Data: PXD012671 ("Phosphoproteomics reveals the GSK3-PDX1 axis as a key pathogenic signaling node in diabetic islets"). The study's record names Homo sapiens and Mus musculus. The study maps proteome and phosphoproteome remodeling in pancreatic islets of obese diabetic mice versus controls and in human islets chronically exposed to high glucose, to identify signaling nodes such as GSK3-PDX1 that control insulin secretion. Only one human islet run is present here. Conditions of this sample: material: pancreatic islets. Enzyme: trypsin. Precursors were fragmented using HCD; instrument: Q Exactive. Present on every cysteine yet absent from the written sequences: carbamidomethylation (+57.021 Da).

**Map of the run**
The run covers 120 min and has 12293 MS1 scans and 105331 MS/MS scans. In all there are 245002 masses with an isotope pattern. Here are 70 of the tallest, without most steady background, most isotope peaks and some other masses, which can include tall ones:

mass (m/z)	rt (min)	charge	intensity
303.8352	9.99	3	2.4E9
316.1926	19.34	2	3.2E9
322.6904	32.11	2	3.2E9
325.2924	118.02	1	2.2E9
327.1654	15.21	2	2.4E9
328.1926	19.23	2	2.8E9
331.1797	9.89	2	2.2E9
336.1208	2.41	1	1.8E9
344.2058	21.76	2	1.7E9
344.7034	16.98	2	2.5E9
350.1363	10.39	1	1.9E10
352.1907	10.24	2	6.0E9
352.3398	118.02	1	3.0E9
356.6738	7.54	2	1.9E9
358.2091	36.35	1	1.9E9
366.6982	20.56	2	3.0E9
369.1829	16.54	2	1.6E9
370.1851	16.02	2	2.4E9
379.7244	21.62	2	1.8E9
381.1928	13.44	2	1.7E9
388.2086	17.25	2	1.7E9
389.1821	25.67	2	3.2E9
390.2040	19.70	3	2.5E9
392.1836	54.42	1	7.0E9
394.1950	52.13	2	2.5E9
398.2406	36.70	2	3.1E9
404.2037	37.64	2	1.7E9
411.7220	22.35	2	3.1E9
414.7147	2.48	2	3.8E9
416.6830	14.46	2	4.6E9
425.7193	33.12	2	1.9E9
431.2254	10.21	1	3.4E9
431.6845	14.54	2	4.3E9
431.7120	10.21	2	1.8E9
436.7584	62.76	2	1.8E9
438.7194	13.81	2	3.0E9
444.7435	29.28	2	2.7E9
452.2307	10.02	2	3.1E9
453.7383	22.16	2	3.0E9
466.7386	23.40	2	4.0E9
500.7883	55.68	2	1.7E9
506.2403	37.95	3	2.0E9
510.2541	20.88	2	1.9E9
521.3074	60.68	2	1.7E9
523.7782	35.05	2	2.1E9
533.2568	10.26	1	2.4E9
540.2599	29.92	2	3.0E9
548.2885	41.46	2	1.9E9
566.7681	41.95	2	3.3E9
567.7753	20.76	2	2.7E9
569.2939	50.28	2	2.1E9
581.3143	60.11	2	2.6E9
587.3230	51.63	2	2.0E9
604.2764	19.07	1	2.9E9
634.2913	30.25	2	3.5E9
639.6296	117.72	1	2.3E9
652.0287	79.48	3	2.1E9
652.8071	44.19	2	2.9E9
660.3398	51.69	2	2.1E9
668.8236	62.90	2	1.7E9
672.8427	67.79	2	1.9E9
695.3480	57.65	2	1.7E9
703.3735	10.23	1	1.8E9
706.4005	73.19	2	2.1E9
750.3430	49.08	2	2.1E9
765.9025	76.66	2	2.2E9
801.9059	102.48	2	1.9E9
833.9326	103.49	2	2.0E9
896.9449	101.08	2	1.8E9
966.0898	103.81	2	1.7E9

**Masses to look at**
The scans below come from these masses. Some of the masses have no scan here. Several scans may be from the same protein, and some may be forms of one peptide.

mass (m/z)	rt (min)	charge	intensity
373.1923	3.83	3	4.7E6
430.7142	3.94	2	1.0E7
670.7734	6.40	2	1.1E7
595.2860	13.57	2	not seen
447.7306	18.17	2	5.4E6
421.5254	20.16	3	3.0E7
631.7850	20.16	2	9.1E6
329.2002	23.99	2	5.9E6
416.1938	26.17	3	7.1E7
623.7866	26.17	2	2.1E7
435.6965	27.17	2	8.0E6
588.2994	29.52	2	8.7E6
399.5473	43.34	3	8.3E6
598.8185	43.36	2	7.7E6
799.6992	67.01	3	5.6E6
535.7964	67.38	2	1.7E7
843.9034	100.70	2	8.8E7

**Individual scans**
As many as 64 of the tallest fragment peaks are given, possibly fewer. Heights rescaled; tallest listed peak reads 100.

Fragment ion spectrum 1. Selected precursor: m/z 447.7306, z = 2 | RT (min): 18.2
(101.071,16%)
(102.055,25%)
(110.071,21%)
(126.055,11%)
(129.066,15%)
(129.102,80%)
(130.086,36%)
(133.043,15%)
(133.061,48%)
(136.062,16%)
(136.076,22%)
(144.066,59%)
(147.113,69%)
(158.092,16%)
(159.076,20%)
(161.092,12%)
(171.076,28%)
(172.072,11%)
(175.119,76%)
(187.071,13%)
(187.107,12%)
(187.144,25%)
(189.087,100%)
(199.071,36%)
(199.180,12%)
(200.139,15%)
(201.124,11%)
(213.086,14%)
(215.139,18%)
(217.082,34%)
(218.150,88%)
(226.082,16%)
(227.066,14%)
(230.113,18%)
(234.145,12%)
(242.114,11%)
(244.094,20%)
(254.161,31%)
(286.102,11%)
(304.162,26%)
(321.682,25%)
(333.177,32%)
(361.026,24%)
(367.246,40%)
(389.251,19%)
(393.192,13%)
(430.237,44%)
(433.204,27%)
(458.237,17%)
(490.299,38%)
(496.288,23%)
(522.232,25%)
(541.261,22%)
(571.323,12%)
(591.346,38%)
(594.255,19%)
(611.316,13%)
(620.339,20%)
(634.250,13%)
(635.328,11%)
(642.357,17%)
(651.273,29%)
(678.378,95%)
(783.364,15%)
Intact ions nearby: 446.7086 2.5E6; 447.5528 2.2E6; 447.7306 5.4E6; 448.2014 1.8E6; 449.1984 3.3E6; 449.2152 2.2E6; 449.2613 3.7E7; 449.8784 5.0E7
Labelled peaks: y1-NH3+ 158.092 | y1+ 175.119 | a2+ 189.087 | b2-H2O+ 199.071 | b2+ 217.082 | b3-H2O+ 286.102 | y3+ 389.251 | y4+ 490.299 | y5+ 591.346 | y6+ 678.378
ID: DTSTTTIR
Probability correct: 99%
Source protein: UPF0489 protein C5orf22 (C5orf22, Q49AR2)

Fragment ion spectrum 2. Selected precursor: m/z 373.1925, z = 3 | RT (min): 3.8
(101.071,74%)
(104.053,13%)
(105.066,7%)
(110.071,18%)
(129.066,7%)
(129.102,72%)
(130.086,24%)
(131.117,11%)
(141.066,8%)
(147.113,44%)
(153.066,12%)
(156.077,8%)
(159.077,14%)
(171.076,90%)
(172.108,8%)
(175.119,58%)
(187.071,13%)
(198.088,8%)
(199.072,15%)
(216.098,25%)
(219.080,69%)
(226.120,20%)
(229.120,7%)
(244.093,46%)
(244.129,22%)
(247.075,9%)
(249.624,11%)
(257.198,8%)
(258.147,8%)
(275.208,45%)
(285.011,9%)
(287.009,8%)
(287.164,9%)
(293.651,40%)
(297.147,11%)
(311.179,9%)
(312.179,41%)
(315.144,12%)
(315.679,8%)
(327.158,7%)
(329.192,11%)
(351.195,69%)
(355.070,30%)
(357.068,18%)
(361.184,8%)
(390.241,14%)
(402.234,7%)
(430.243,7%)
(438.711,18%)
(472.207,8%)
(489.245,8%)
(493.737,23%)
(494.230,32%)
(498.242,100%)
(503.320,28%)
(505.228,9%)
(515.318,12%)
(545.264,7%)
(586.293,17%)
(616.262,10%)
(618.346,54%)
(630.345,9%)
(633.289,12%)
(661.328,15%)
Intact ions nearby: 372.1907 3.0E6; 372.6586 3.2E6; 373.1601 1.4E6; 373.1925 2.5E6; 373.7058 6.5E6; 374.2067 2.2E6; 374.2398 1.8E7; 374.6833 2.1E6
Labelled peaks: immonium Q 101.071 | y1-H2O+ 129.102 | y1-NH3+ 130.086 | y1+ 147.113 | y2-H2O+ 258.147 | y7++ 438.711 | y8-H2O++ 493.737 | y8-NH3++ 494.230 | y5+ 661.328
ID: IQSQNDREK
Probability correct: 90%
Source protein: Leucine--tRNA ligase, cytoplasmic (LARS1, Q9P2J5)

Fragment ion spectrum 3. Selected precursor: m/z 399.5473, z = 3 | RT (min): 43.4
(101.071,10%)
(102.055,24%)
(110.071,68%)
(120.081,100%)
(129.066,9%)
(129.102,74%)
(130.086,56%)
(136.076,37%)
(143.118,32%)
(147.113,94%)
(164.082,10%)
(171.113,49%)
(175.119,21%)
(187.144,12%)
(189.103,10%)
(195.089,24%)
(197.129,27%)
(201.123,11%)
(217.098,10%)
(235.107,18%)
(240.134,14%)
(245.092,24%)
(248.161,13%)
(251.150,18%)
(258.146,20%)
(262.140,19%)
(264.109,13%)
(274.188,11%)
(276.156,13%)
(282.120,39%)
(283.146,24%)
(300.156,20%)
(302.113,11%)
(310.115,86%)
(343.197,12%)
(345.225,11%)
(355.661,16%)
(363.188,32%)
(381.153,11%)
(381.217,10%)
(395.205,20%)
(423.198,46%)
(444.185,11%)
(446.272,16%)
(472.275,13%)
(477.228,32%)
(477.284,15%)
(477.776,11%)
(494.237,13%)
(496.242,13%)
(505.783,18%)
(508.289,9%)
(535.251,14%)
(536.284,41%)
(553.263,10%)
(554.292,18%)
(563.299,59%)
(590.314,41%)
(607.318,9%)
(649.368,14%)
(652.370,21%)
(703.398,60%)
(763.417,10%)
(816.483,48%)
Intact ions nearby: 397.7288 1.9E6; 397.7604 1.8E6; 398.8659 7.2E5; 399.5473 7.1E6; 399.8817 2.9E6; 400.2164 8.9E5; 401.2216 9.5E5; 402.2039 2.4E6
Labelled peaks: immonium E 102.055 | immonium H 110.071 | y1-H2O+ 129.102 | y1-NH3+ 130.086 | y1+ 147.113 | y2-H2O+ 258.146 | y2+ 276.156 | N(deam)GH internal 310.115 | y6-H2O++ 343.197 | y3+ 363.188 | b4+ 381.153 | N(deam)GHL internal 423.198 | y4+ 477.228 | b5+ 494.237 | y9++ 505.783 | y10-H2O++ 554.292 | y10++ 563.299 | y5+ 590.314 | b6+ 607.318 | y6+ 703.398 | y7+ 816.483
ID: AN(deam)GHLLLNSEK
Probability correct: 99%
Source protein: Leucine--tRNA ligase, cytoplasmic (LARS1, Q9P2J5)

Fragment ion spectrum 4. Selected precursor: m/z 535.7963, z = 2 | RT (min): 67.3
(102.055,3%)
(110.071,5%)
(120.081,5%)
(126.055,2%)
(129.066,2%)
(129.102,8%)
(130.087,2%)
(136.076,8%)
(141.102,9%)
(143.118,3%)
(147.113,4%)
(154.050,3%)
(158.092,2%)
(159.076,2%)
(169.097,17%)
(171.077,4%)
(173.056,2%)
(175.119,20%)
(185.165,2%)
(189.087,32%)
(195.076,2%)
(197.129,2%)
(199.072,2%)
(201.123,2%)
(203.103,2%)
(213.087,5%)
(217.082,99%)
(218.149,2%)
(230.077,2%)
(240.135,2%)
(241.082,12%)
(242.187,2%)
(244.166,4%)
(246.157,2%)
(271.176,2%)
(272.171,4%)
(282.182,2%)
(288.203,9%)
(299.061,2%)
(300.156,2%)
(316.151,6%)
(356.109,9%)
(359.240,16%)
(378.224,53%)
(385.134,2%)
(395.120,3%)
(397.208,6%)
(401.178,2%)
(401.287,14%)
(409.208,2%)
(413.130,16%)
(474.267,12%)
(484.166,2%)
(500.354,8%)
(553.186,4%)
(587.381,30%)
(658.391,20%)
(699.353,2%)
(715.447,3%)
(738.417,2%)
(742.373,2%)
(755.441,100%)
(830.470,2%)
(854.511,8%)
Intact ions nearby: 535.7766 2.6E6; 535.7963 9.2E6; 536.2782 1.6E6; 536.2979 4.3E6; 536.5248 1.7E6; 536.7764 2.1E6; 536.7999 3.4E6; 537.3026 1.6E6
Labelled peaks: immonium E 102.055 | PA-CO internal 141.102 | y1-NH3+ 158.092 | PA internal 169.097 | y1+ 175.119 | a2+ 189.087 | VP internal 197.129 | b2-H2O+ 199.072 | b2+ 217.082 | y2+ 246.157 | PAI internal 282.182 | AID internal 300.156 | b3+ 316.151 | y3+ 359.240 | y7++ 378.224 | EVPA internal 397.208 | y4+ 474.267 | y6+ 658.391 | y7-NH3+ 738.417 | y7+ 755.441 | y8+ 854.511
ID: SEVPAIDLAR
Probability correct: 99%
Source protein: Pancreatic secretory granule membrane major glycoprotein GP2 (GP2, P55259)

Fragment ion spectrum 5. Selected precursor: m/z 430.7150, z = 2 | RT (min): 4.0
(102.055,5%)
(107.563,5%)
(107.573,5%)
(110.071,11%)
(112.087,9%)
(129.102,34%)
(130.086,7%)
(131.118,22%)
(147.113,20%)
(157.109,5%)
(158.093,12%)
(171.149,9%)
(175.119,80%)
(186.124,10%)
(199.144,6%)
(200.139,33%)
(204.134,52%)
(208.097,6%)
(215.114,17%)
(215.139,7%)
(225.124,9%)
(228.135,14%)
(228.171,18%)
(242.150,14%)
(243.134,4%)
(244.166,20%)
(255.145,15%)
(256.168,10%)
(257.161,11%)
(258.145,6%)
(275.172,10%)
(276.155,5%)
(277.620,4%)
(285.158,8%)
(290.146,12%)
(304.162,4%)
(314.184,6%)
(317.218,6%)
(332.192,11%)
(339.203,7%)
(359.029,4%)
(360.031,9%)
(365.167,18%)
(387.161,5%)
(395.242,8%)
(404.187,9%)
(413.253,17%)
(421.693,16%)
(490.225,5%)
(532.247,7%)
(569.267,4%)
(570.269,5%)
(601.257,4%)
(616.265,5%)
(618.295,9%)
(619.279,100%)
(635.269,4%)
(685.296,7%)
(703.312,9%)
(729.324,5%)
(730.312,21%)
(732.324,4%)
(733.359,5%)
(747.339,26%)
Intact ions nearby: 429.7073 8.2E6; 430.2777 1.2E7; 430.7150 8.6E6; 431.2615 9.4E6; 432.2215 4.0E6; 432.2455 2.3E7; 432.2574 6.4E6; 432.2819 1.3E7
Labelled peaks: immonium R-NH3 112.087 | y1-H2O+ 157.109 | y1-NH3+ 158.093 | y1+ 175.119 | b2-NH3+ 225.124 | b2+ 242.150 | y2+ 290.146 | y6-H2O++ 365.167 | y3-NH3+ 387.161 | y3+ 404.187 | y4+ 532.247 | y5+ 619.279 | y6-H2O+ 729.324 | y6-NH3+ 730.312 | y6+ 747.339
ID: IQSQNDR
Probability correct: 99%
Source protein: Leucine--tRNA ligase, cytoplasmic (LARS1, Q9P2J5)

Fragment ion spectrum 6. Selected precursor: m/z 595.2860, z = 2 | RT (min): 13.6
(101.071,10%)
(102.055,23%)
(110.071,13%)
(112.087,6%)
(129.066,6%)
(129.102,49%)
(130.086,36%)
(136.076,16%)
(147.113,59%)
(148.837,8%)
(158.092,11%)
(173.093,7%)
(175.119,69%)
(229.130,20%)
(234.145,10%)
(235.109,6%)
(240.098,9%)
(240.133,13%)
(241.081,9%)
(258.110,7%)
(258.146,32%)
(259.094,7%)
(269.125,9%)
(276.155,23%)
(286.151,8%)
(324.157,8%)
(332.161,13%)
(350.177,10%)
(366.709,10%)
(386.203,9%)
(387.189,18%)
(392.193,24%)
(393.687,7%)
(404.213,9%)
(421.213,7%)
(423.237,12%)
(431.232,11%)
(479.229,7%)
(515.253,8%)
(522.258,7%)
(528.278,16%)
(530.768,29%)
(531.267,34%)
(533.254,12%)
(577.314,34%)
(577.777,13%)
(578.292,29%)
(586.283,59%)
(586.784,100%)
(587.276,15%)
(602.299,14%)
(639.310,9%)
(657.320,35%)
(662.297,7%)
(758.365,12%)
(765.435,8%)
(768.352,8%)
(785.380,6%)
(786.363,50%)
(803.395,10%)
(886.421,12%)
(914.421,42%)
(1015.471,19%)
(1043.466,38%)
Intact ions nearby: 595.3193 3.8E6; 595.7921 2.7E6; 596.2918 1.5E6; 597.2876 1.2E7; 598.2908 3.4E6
Labelled peaks: immonium Q 101.071 | a1+ 102.055 | immonium R-NH3 112.087 | y1-H2O+ 129.102 | y1-NH3+ 130.086 | y1+ 147.113 | EQ-H2O internal 240.098 | EE-H2O internal 241.081 | EQ internal 258.110 | y2-H2O+ 258.146 | EE internal 259.094 | b2-NH3+ 269.125 | y2+ 276.155 | b2+ 286.151 | y3-H2O+ 386.203 | y3-NH3+ 387.189 | b6++ 393.687 | y3+ 404.213 | y8-NH3++ 522.258 | b4+ 528.278 | y8++ 530.768 | y8++ isotope 531.267 | y4+ 533.254 | precursor-H2O++ 586.283 | b5-H2O+ 639.310 | b5+ 657.320 | y5+ 662.297 | a6+ 758.365 | b6-H2O+ 768.352 | b6+ 786.363 | y7-H2O+ 886.421 | b7+ 914.421 | a8+ 1015.471 | b8+ 1043.466
ID: ERELEEQEK
Probability correct: 90%
Source protein: Ubiquitin carboxyl-terminal hydrolase 47 (USP47, Q96K76)

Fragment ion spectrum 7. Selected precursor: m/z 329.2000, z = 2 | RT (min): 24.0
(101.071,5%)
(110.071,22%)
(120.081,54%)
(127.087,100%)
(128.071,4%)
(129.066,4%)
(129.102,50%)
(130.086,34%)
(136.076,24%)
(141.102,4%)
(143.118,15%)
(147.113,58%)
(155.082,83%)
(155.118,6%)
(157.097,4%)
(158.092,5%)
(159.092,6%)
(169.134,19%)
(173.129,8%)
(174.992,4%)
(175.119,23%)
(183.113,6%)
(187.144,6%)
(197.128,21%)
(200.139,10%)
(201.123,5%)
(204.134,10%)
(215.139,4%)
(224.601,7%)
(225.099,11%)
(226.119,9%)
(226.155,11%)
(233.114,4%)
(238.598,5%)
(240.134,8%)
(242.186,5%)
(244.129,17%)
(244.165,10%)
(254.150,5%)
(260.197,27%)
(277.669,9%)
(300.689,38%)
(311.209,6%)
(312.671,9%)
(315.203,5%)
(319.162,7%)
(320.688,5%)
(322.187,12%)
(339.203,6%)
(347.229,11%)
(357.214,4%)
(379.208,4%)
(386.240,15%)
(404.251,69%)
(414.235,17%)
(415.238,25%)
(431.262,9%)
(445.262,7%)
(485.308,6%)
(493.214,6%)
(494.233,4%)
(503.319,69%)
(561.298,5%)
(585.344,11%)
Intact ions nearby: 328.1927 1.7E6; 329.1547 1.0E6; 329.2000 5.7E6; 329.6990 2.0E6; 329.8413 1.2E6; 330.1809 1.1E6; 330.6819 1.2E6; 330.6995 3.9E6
Labelled peaks: a2+ 127.087 | y1-H2O+ 129.102 | y1-NH3+ 130.086 | y1+ 147.113 | b2+ 155.082 | VG internal 157.097 | PV-CO internal 169.134 | SL-CO internal 173.129 | SL-H2O internal 183.113 | PV internal 197.128 | SL internal 201.123 | VGS-H2O internal 226.119 | a3+ 226.155 | y2-H2O+ 242.186 | VGS internal 244.129 | b3+ 254.150 | y2+ 260.197 | y6++ 300.689 | precursor-NH3++ 320.688 | y3+ 347.229 | VGSL internal 357.214 | y4-H2O+ 386.240 | y4+ 404.251 | y5-H2O+ 485.308 | y5+ 503.319
ID: GPVGSLK
Probability correct: 99%
Source protein: Ubiquitin carboxyl-terminal hydrolase 47 (USP47, Q96K76)

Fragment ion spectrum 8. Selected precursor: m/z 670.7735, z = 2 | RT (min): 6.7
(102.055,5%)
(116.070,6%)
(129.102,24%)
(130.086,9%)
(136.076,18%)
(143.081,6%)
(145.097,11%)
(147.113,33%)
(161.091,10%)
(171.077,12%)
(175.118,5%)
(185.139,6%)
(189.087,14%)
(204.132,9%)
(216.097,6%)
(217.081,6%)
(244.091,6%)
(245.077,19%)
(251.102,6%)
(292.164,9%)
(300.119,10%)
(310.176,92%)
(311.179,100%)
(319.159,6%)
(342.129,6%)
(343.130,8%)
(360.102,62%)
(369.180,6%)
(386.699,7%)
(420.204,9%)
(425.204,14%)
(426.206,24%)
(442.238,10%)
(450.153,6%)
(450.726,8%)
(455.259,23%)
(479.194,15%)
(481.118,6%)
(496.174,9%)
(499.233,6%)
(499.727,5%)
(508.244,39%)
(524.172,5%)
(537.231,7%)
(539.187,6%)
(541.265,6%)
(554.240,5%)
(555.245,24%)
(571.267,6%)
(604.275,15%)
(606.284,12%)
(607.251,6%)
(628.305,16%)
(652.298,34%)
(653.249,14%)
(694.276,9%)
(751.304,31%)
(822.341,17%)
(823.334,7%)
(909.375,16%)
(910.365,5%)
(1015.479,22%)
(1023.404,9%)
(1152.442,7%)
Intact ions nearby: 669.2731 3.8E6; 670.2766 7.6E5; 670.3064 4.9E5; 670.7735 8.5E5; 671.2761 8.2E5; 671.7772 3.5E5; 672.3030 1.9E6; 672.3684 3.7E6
Labelled peaks: immonium E 102.055 | y1-H2O+ 129.102 | y1-NH3+ 130.086 | y1+ 147.113 | a2+ 161.091 | b2-H2O+ 171.077 | b2+ 189.087 | SAG internal 216.097 | b3-H2O+ 300.119 | y4+ 479.194 | y5+ 607.251 | y6+ 694.276 | y7+ 751.304 | y8+ 822.341 | y9+ 909.375 | y10+ 1023.404
ID: STENSAGSQGCDK
Probability correct: 99%
Source protein: Pancreatic secretory granule membrane major glycoprotein GP2 (GP2, P55259)

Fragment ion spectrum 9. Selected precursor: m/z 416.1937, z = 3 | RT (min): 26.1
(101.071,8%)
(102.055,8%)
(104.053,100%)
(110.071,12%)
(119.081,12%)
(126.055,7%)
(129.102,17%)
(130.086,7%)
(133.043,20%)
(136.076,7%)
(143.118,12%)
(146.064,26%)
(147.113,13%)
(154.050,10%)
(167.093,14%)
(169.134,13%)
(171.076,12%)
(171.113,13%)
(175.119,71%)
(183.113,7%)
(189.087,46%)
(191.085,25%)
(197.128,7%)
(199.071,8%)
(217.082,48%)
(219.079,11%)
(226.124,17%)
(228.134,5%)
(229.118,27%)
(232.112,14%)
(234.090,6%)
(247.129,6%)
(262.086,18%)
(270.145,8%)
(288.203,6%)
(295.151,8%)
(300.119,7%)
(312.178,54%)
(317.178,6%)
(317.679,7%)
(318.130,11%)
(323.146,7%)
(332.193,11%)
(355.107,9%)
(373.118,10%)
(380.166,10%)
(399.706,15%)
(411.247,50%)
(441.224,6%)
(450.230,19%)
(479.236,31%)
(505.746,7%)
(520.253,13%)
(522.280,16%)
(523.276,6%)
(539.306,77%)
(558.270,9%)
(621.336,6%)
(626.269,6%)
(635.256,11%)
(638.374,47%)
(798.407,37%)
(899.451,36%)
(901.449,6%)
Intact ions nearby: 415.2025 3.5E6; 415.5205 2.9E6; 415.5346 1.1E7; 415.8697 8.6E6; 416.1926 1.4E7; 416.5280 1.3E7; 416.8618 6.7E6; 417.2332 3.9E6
Labelled peaks: immonium Q 101.071 | immonium E 102.055 | immonium M 104.053 | immonium H 110.071 | immonium C(cam) 133.043 | y1+ 175.119 | SE-CO internal 189.087 | a2+ 191.085 | SE-H2O internal 199.071 | SE internal 217.082 | b2+ 219.079 | VQ internal 228.134 | TC-CO internal 234.090 | TC internal 262.086 | y2-NH3+ 295.151 | SET-H2O internal 300.119 | y2+ 312.178 | SET internal 318.130 | y6++ 399.706 | y3+ 411.247 | y7-H2O++ 441.224 | y7++ 450.230 | y8-H2O++ 505.746 | y4-NH3+ 522.280 | y4+ 539.306 | y9++ 558.270 | y5+ 638.374 | y6+ 798.407 | y7+ 899.451
ID: MSETCVQVHR
Probability correct: 99%
Source protein: Pancreatic secretory granule membrane major glycoprotein GP2 (GP2, P55259)

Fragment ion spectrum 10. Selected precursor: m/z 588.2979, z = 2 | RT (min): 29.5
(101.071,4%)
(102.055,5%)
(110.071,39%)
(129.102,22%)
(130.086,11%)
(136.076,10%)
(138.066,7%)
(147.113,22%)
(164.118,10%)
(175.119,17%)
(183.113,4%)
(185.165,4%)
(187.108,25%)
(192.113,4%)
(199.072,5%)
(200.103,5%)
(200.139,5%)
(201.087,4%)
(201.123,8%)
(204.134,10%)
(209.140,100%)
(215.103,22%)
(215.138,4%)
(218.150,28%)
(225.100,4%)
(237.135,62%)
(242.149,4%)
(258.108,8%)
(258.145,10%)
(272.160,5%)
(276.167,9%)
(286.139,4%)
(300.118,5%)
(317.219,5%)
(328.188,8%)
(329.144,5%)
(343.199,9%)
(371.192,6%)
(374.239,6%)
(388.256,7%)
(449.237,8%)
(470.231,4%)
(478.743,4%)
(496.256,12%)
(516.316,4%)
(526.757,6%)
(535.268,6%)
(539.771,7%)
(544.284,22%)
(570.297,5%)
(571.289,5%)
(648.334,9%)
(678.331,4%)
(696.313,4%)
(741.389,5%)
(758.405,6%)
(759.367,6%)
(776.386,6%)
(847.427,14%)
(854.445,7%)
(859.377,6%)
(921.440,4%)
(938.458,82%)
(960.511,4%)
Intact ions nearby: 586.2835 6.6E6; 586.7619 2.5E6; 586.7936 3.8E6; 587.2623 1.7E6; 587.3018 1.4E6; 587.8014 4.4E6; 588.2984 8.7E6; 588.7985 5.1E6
Labelled peaks: immonium H 110.071 | y1-H2O+ 129.102 | y1-NH3+ 130.086 | immonium Y 136.076 | y1+ 147.113 | y2-H2O+ 200.139 | y2-NH3+ 201.123 | y2+ 218.150 | y3+ 317.219 | y8++ 496.256 | y9++ 539.771 | b6+ 696.313 | y7+ 854.445 | b7+ 859.377
ID: PSHCTIYVAK
Probability correct: 99%
Source protein: Leucine--tRNA ligase, cytoplasmic (LARS1, Q9P2J5)

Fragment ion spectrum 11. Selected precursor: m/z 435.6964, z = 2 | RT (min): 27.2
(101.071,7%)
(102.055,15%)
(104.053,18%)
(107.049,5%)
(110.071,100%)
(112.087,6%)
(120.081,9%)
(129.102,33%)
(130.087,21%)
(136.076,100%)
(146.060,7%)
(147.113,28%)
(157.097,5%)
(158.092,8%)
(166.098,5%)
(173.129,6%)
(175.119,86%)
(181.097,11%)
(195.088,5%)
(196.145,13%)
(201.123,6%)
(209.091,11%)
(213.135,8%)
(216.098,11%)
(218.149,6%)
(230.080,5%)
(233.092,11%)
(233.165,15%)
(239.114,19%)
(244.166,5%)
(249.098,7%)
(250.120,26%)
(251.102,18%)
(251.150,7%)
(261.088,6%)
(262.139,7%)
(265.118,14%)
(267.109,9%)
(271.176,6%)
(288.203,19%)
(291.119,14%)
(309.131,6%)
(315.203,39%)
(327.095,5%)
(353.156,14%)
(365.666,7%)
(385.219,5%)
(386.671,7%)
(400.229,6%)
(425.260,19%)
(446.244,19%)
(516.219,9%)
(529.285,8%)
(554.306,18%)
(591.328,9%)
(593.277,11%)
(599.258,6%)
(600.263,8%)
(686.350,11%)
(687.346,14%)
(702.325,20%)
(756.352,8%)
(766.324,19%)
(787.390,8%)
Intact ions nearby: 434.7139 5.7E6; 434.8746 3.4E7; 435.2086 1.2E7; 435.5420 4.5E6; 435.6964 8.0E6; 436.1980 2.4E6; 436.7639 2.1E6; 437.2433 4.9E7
Labelled peaks: immonium M 104.053 | y1-H2O+ 129.102 | y1-NH3+ 130.087 | immonium Y 136.076 | y1+ 147.113 | y2-NH3+ 201.123 | y2+ 218.149 | a2+ 250.120 | b2-NH3+ 261.088 | y3+ 315.203 | y4+ 446.244 | y5+ 593.277 | y6+ 756.352
ID: NYM(ox)MPAK
Probability correct: 95%
Source protein: Leucine--tRNA ligase, cytoplasmic (LARS1, Q9P2J5)
Likely interfering peptide: HTNYTMEHIR/3 at m/z 434.54, with y1+ 175.119 | b2+ 239.114 | y2+ 288.203 | b3+ 353.156 | y3+ 425.260 | b4+ 516.219 | y4+ 554.306

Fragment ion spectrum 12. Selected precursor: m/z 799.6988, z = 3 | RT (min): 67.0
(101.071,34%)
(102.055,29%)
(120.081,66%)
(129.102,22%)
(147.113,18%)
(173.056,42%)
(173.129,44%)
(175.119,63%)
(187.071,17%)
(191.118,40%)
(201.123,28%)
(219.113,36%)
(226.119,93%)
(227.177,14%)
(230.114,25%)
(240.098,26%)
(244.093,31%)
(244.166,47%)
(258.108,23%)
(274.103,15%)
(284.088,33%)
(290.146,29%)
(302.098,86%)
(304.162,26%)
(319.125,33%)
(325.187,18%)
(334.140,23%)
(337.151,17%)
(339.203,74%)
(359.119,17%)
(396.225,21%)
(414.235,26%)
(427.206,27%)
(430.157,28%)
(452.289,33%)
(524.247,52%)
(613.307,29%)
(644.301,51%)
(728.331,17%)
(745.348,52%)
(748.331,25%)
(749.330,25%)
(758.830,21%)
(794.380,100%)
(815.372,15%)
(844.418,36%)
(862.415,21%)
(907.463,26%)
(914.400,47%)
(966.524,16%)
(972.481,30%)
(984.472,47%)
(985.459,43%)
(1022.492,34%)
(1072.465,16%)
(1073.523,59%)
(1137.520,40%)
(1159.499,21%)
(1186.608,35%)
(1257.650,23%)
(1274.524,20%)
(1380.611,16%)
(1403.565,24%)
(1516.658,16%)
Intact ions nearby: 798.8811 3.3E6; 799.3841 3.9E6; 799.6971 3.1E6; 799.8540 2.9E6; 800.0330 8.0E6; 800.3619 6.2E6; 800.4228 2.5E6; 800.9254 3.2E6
Labelled peaks: immonium Q 101.071 | immonium E 102.055 | b2+ 173.056 | y1+ 175.119 | AGE-H2O internal 240.098 | AGE internal 258.108 | a3+ 274.103 | b3-H2O+ 284.088 | y2+ 290.146 | b3+ 302.098 | PQI internal 339.203 | y3+ 427.206 | b4+ 430.157 | PQIL internal 452.289 | y5+ 613.307 | y6+ 728.331 | y14++ 758.830 | y15++ 815.372 | y8+ 914.400 | y18++ 984.472 | y10+ 1072.465 | y11+ 1159.499 | y12+ 1274.524 | y13+ 1403.565 | y14+ 1516.658
ID: DGEQPQILLEDSSAGEDSVHDR
Probability correct: 99%
Source protein: Ubiquitin carboxyl-terminal hydrolase 47 (USP47, Q96K76)
Likely interfering peptide: GATLALTQVTPQDER/2 at m/z 800.42, with b3+ 230.114 | y2+ 304.162 | b5+ 414.235 | y5+ 644.301 | y6+ 745.348 | y7+ 844.418 | y8+ 972.481 | y9+ 1073.523 | y10+ 1186.608 | y11+ 1257.650

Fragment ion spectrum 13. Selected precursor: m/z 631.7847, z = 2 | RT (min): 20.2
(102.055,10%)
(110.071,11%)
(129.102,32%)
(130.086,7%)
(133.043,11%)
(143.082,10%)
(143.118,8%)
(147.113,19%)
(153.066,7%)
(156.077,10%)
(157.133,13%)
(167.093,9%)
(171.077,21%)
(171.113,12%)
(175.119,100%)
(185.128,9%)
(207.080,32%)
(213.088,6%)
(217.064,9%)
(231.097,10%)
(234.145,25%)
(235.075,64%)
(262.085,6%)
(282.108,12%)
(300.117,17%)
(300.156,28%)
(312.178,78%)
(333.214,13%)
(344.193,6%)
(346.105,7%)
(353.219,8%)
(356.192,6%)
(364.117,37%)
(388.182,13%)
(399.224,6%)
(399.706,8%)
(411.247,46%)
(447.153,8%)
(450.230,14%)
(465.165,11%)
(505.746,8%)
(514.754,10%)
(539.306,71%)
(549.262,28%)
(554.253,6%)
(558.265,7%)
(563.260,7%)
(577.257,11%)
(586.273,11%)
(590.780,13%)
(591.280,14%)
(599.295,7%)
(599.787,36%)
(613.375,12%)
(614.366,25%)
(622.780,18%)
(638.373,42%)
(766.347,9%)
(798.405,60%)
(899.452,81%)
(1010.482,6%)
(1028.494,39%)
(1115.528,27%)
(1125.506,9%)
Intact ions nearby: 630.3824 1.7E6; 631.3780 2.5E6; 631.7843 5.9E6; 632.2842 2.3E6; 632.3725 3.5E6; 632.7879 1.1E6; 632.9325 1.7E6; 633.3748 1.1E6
Against scan 9, the neutral mass is about 16.00 Da heavier. Shared peaks include that scan's y3+, y4+, y5+, y6+, y6++, y7+, y7++ and y9++. Moved by the same mass: that scan's b2+ to 235.075.
Labelled peaks: immonium E 102.055 | immonium H 110.071 | immonium C(cam) 133.043 | b2-CH4SO+ 171.077 | y1+ 175.119 | a2+ 207.080 | ET-H2O internal 213.088 | b2-H2O+ 217.064 | ET internal 231.097 | b2+ 235.075 | TC internal 262.085 | b3-CH4SO+ 300.117 | y2+ 312.178 | b3-H2O+ 346.105 | b3+ 364.117 | y6++ 399.706 | y3+ 411.247 | b4-H2O+ 447.153 | y7++ 450.230 | b4+ 465.165 | y8-H2O++ 505.746 | y8++ 514.754 | y4+ 539.306 | y9-H2O++ 549.262 | y9++ 558.265 | precursor-CH4SO++ 599.787 | precursor-H2O++ 622.780 | y5+ 638.373 | y6+ 798.405 | y7+ 899.452 | y8-H2O+ 1010.482 | y8+ 1028.494 | y9+ 1115.528
ID: M(ox)SETCVQVHR
Probability correct: 99%
Source protein: Pancreatic secretory granule membrane major glycoprotein GP2 (GP2, P55259)

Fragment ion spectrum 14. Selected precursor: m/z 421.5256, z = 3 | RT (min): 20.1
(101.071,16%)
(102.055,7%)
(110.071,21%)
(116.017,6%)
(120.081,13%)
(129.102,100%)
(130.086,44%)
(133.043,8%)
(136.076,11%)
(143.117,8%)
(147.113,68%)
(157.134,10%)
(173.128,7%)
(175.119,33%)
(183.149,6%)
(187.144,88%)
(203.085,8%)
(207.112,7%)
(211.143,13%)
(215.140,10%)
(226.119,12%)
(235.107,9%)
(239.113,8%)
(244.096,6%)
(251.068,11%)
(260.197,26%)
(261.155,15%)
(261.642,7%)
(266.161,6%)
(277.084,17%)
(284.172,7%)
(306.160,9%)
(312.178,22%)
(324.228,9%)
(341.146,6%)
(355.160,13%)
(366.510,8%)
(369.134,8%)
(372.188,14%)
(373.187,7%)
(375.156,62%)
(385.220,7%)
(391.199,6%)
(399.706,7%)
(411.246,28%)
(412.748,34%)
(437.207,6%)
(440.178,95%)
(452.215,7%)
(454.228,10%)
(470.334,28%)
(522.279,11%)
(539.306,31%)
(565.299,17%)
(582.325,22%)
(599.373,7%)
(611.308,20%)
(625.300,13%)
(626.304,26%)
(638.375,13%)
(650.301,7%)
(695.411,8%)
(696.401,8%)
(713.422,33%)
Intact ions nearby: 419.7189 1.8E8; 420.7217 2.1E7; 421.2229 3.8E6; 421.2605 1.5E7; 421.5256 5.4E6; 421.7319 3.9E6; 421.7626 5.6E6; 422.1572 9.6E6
The same neutral mass as scan 13, at another charge and at about the same time. Shared peaks include that scan's y1+, y2+, y3+, y4+, y5+ and y6++.
Labelled peaks: immonium Q 101.071 | immonium E 102.055 | immonium H 110.071 | immonium C(cam) 133.043 | y1+ 175.119 | y4-NH3++ 261.642 | y2+ 312.178 | y6++ 399.706 | y3+ 411.246 | y4-NH3+ 522.279 | y4+ 539.306 | y5+ 638.375
ID: M(ox)SETCVQVHR
Probability correct: 90%
Source protein: Pancreatic secretory granule membrane major glycoprotein GP2 (GP2, P55259)
Likely interfering peptide: KNEPIIK/2 at m/z 421.26, with y1+ 147.113 | y2+ 260.197 | b3+ 372.188 | y4+ 470.334 | b5+ 582.325 | y5+ 599.373 | b6+ 695.411 | y6+ 713.422

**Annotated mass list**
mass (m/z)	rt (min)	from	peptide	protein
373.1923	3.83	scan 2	IQSQNDREK	LARS1
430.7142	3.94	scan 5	IQSQNDR	LARS1
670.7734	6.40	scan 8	STENSAGSQGCDK	GP2
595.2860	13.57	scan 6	ERELEEQEK	USP47
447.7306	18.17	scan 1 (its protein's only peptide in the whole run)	DTSTTTIR	C5orf22 (rests on one peptide)
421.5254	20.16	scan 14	M(ox)SETCVQVHR	GP2
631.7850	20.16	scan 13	M(ox)SETCVQVHR	GP2
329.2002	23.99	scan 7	GPVGSLK	USP47
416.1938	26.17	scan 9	MSETCVQVHR	GP2
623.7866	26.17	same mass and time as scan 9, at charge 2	MSETCVQVHR	GP2
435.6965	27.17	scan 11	NYM(ox)MPAK	LARS1
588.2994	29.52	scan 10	PSHCTIYVAK	LARS1
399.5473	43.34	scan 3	AN(deam)GHLLLNSEK	LARS1
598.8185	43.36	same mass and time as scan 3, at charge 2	AN(deam)GHLLLNSEK	LARS1
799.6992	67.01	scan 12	DGEQPQILLEDSSAGEDSVHDR	USP47
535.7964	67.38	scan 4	SEVPAIDLAR	GP2
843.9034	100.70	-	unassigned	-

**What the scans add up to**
- Scans 2, 3, 5, 10 and 11: 5 peptides of Leucine--tRNA ligase, cytoplasmic (LARS1, Q9P2J5). These scans cover residues 451-459, 706-716, 915-921 and 933-942 of its 1176 residues.
- Scans 4, 8, 9, 13 and 14: 3 peptides of Pancreatic secretory granule membrane major glycoprotein GP2 (GP2, P55259). These scans cover residues 75-87, 103-112 and 484-493 of its 537 residues.
- Scans 6, 7 and 12: 3 peptides of Ubiquitin carboxyl-terminal hydrolase 47 (USP47, Q96K76). These scans cover residues 131-152, 589-597 and 861-867 of its 1375 residues.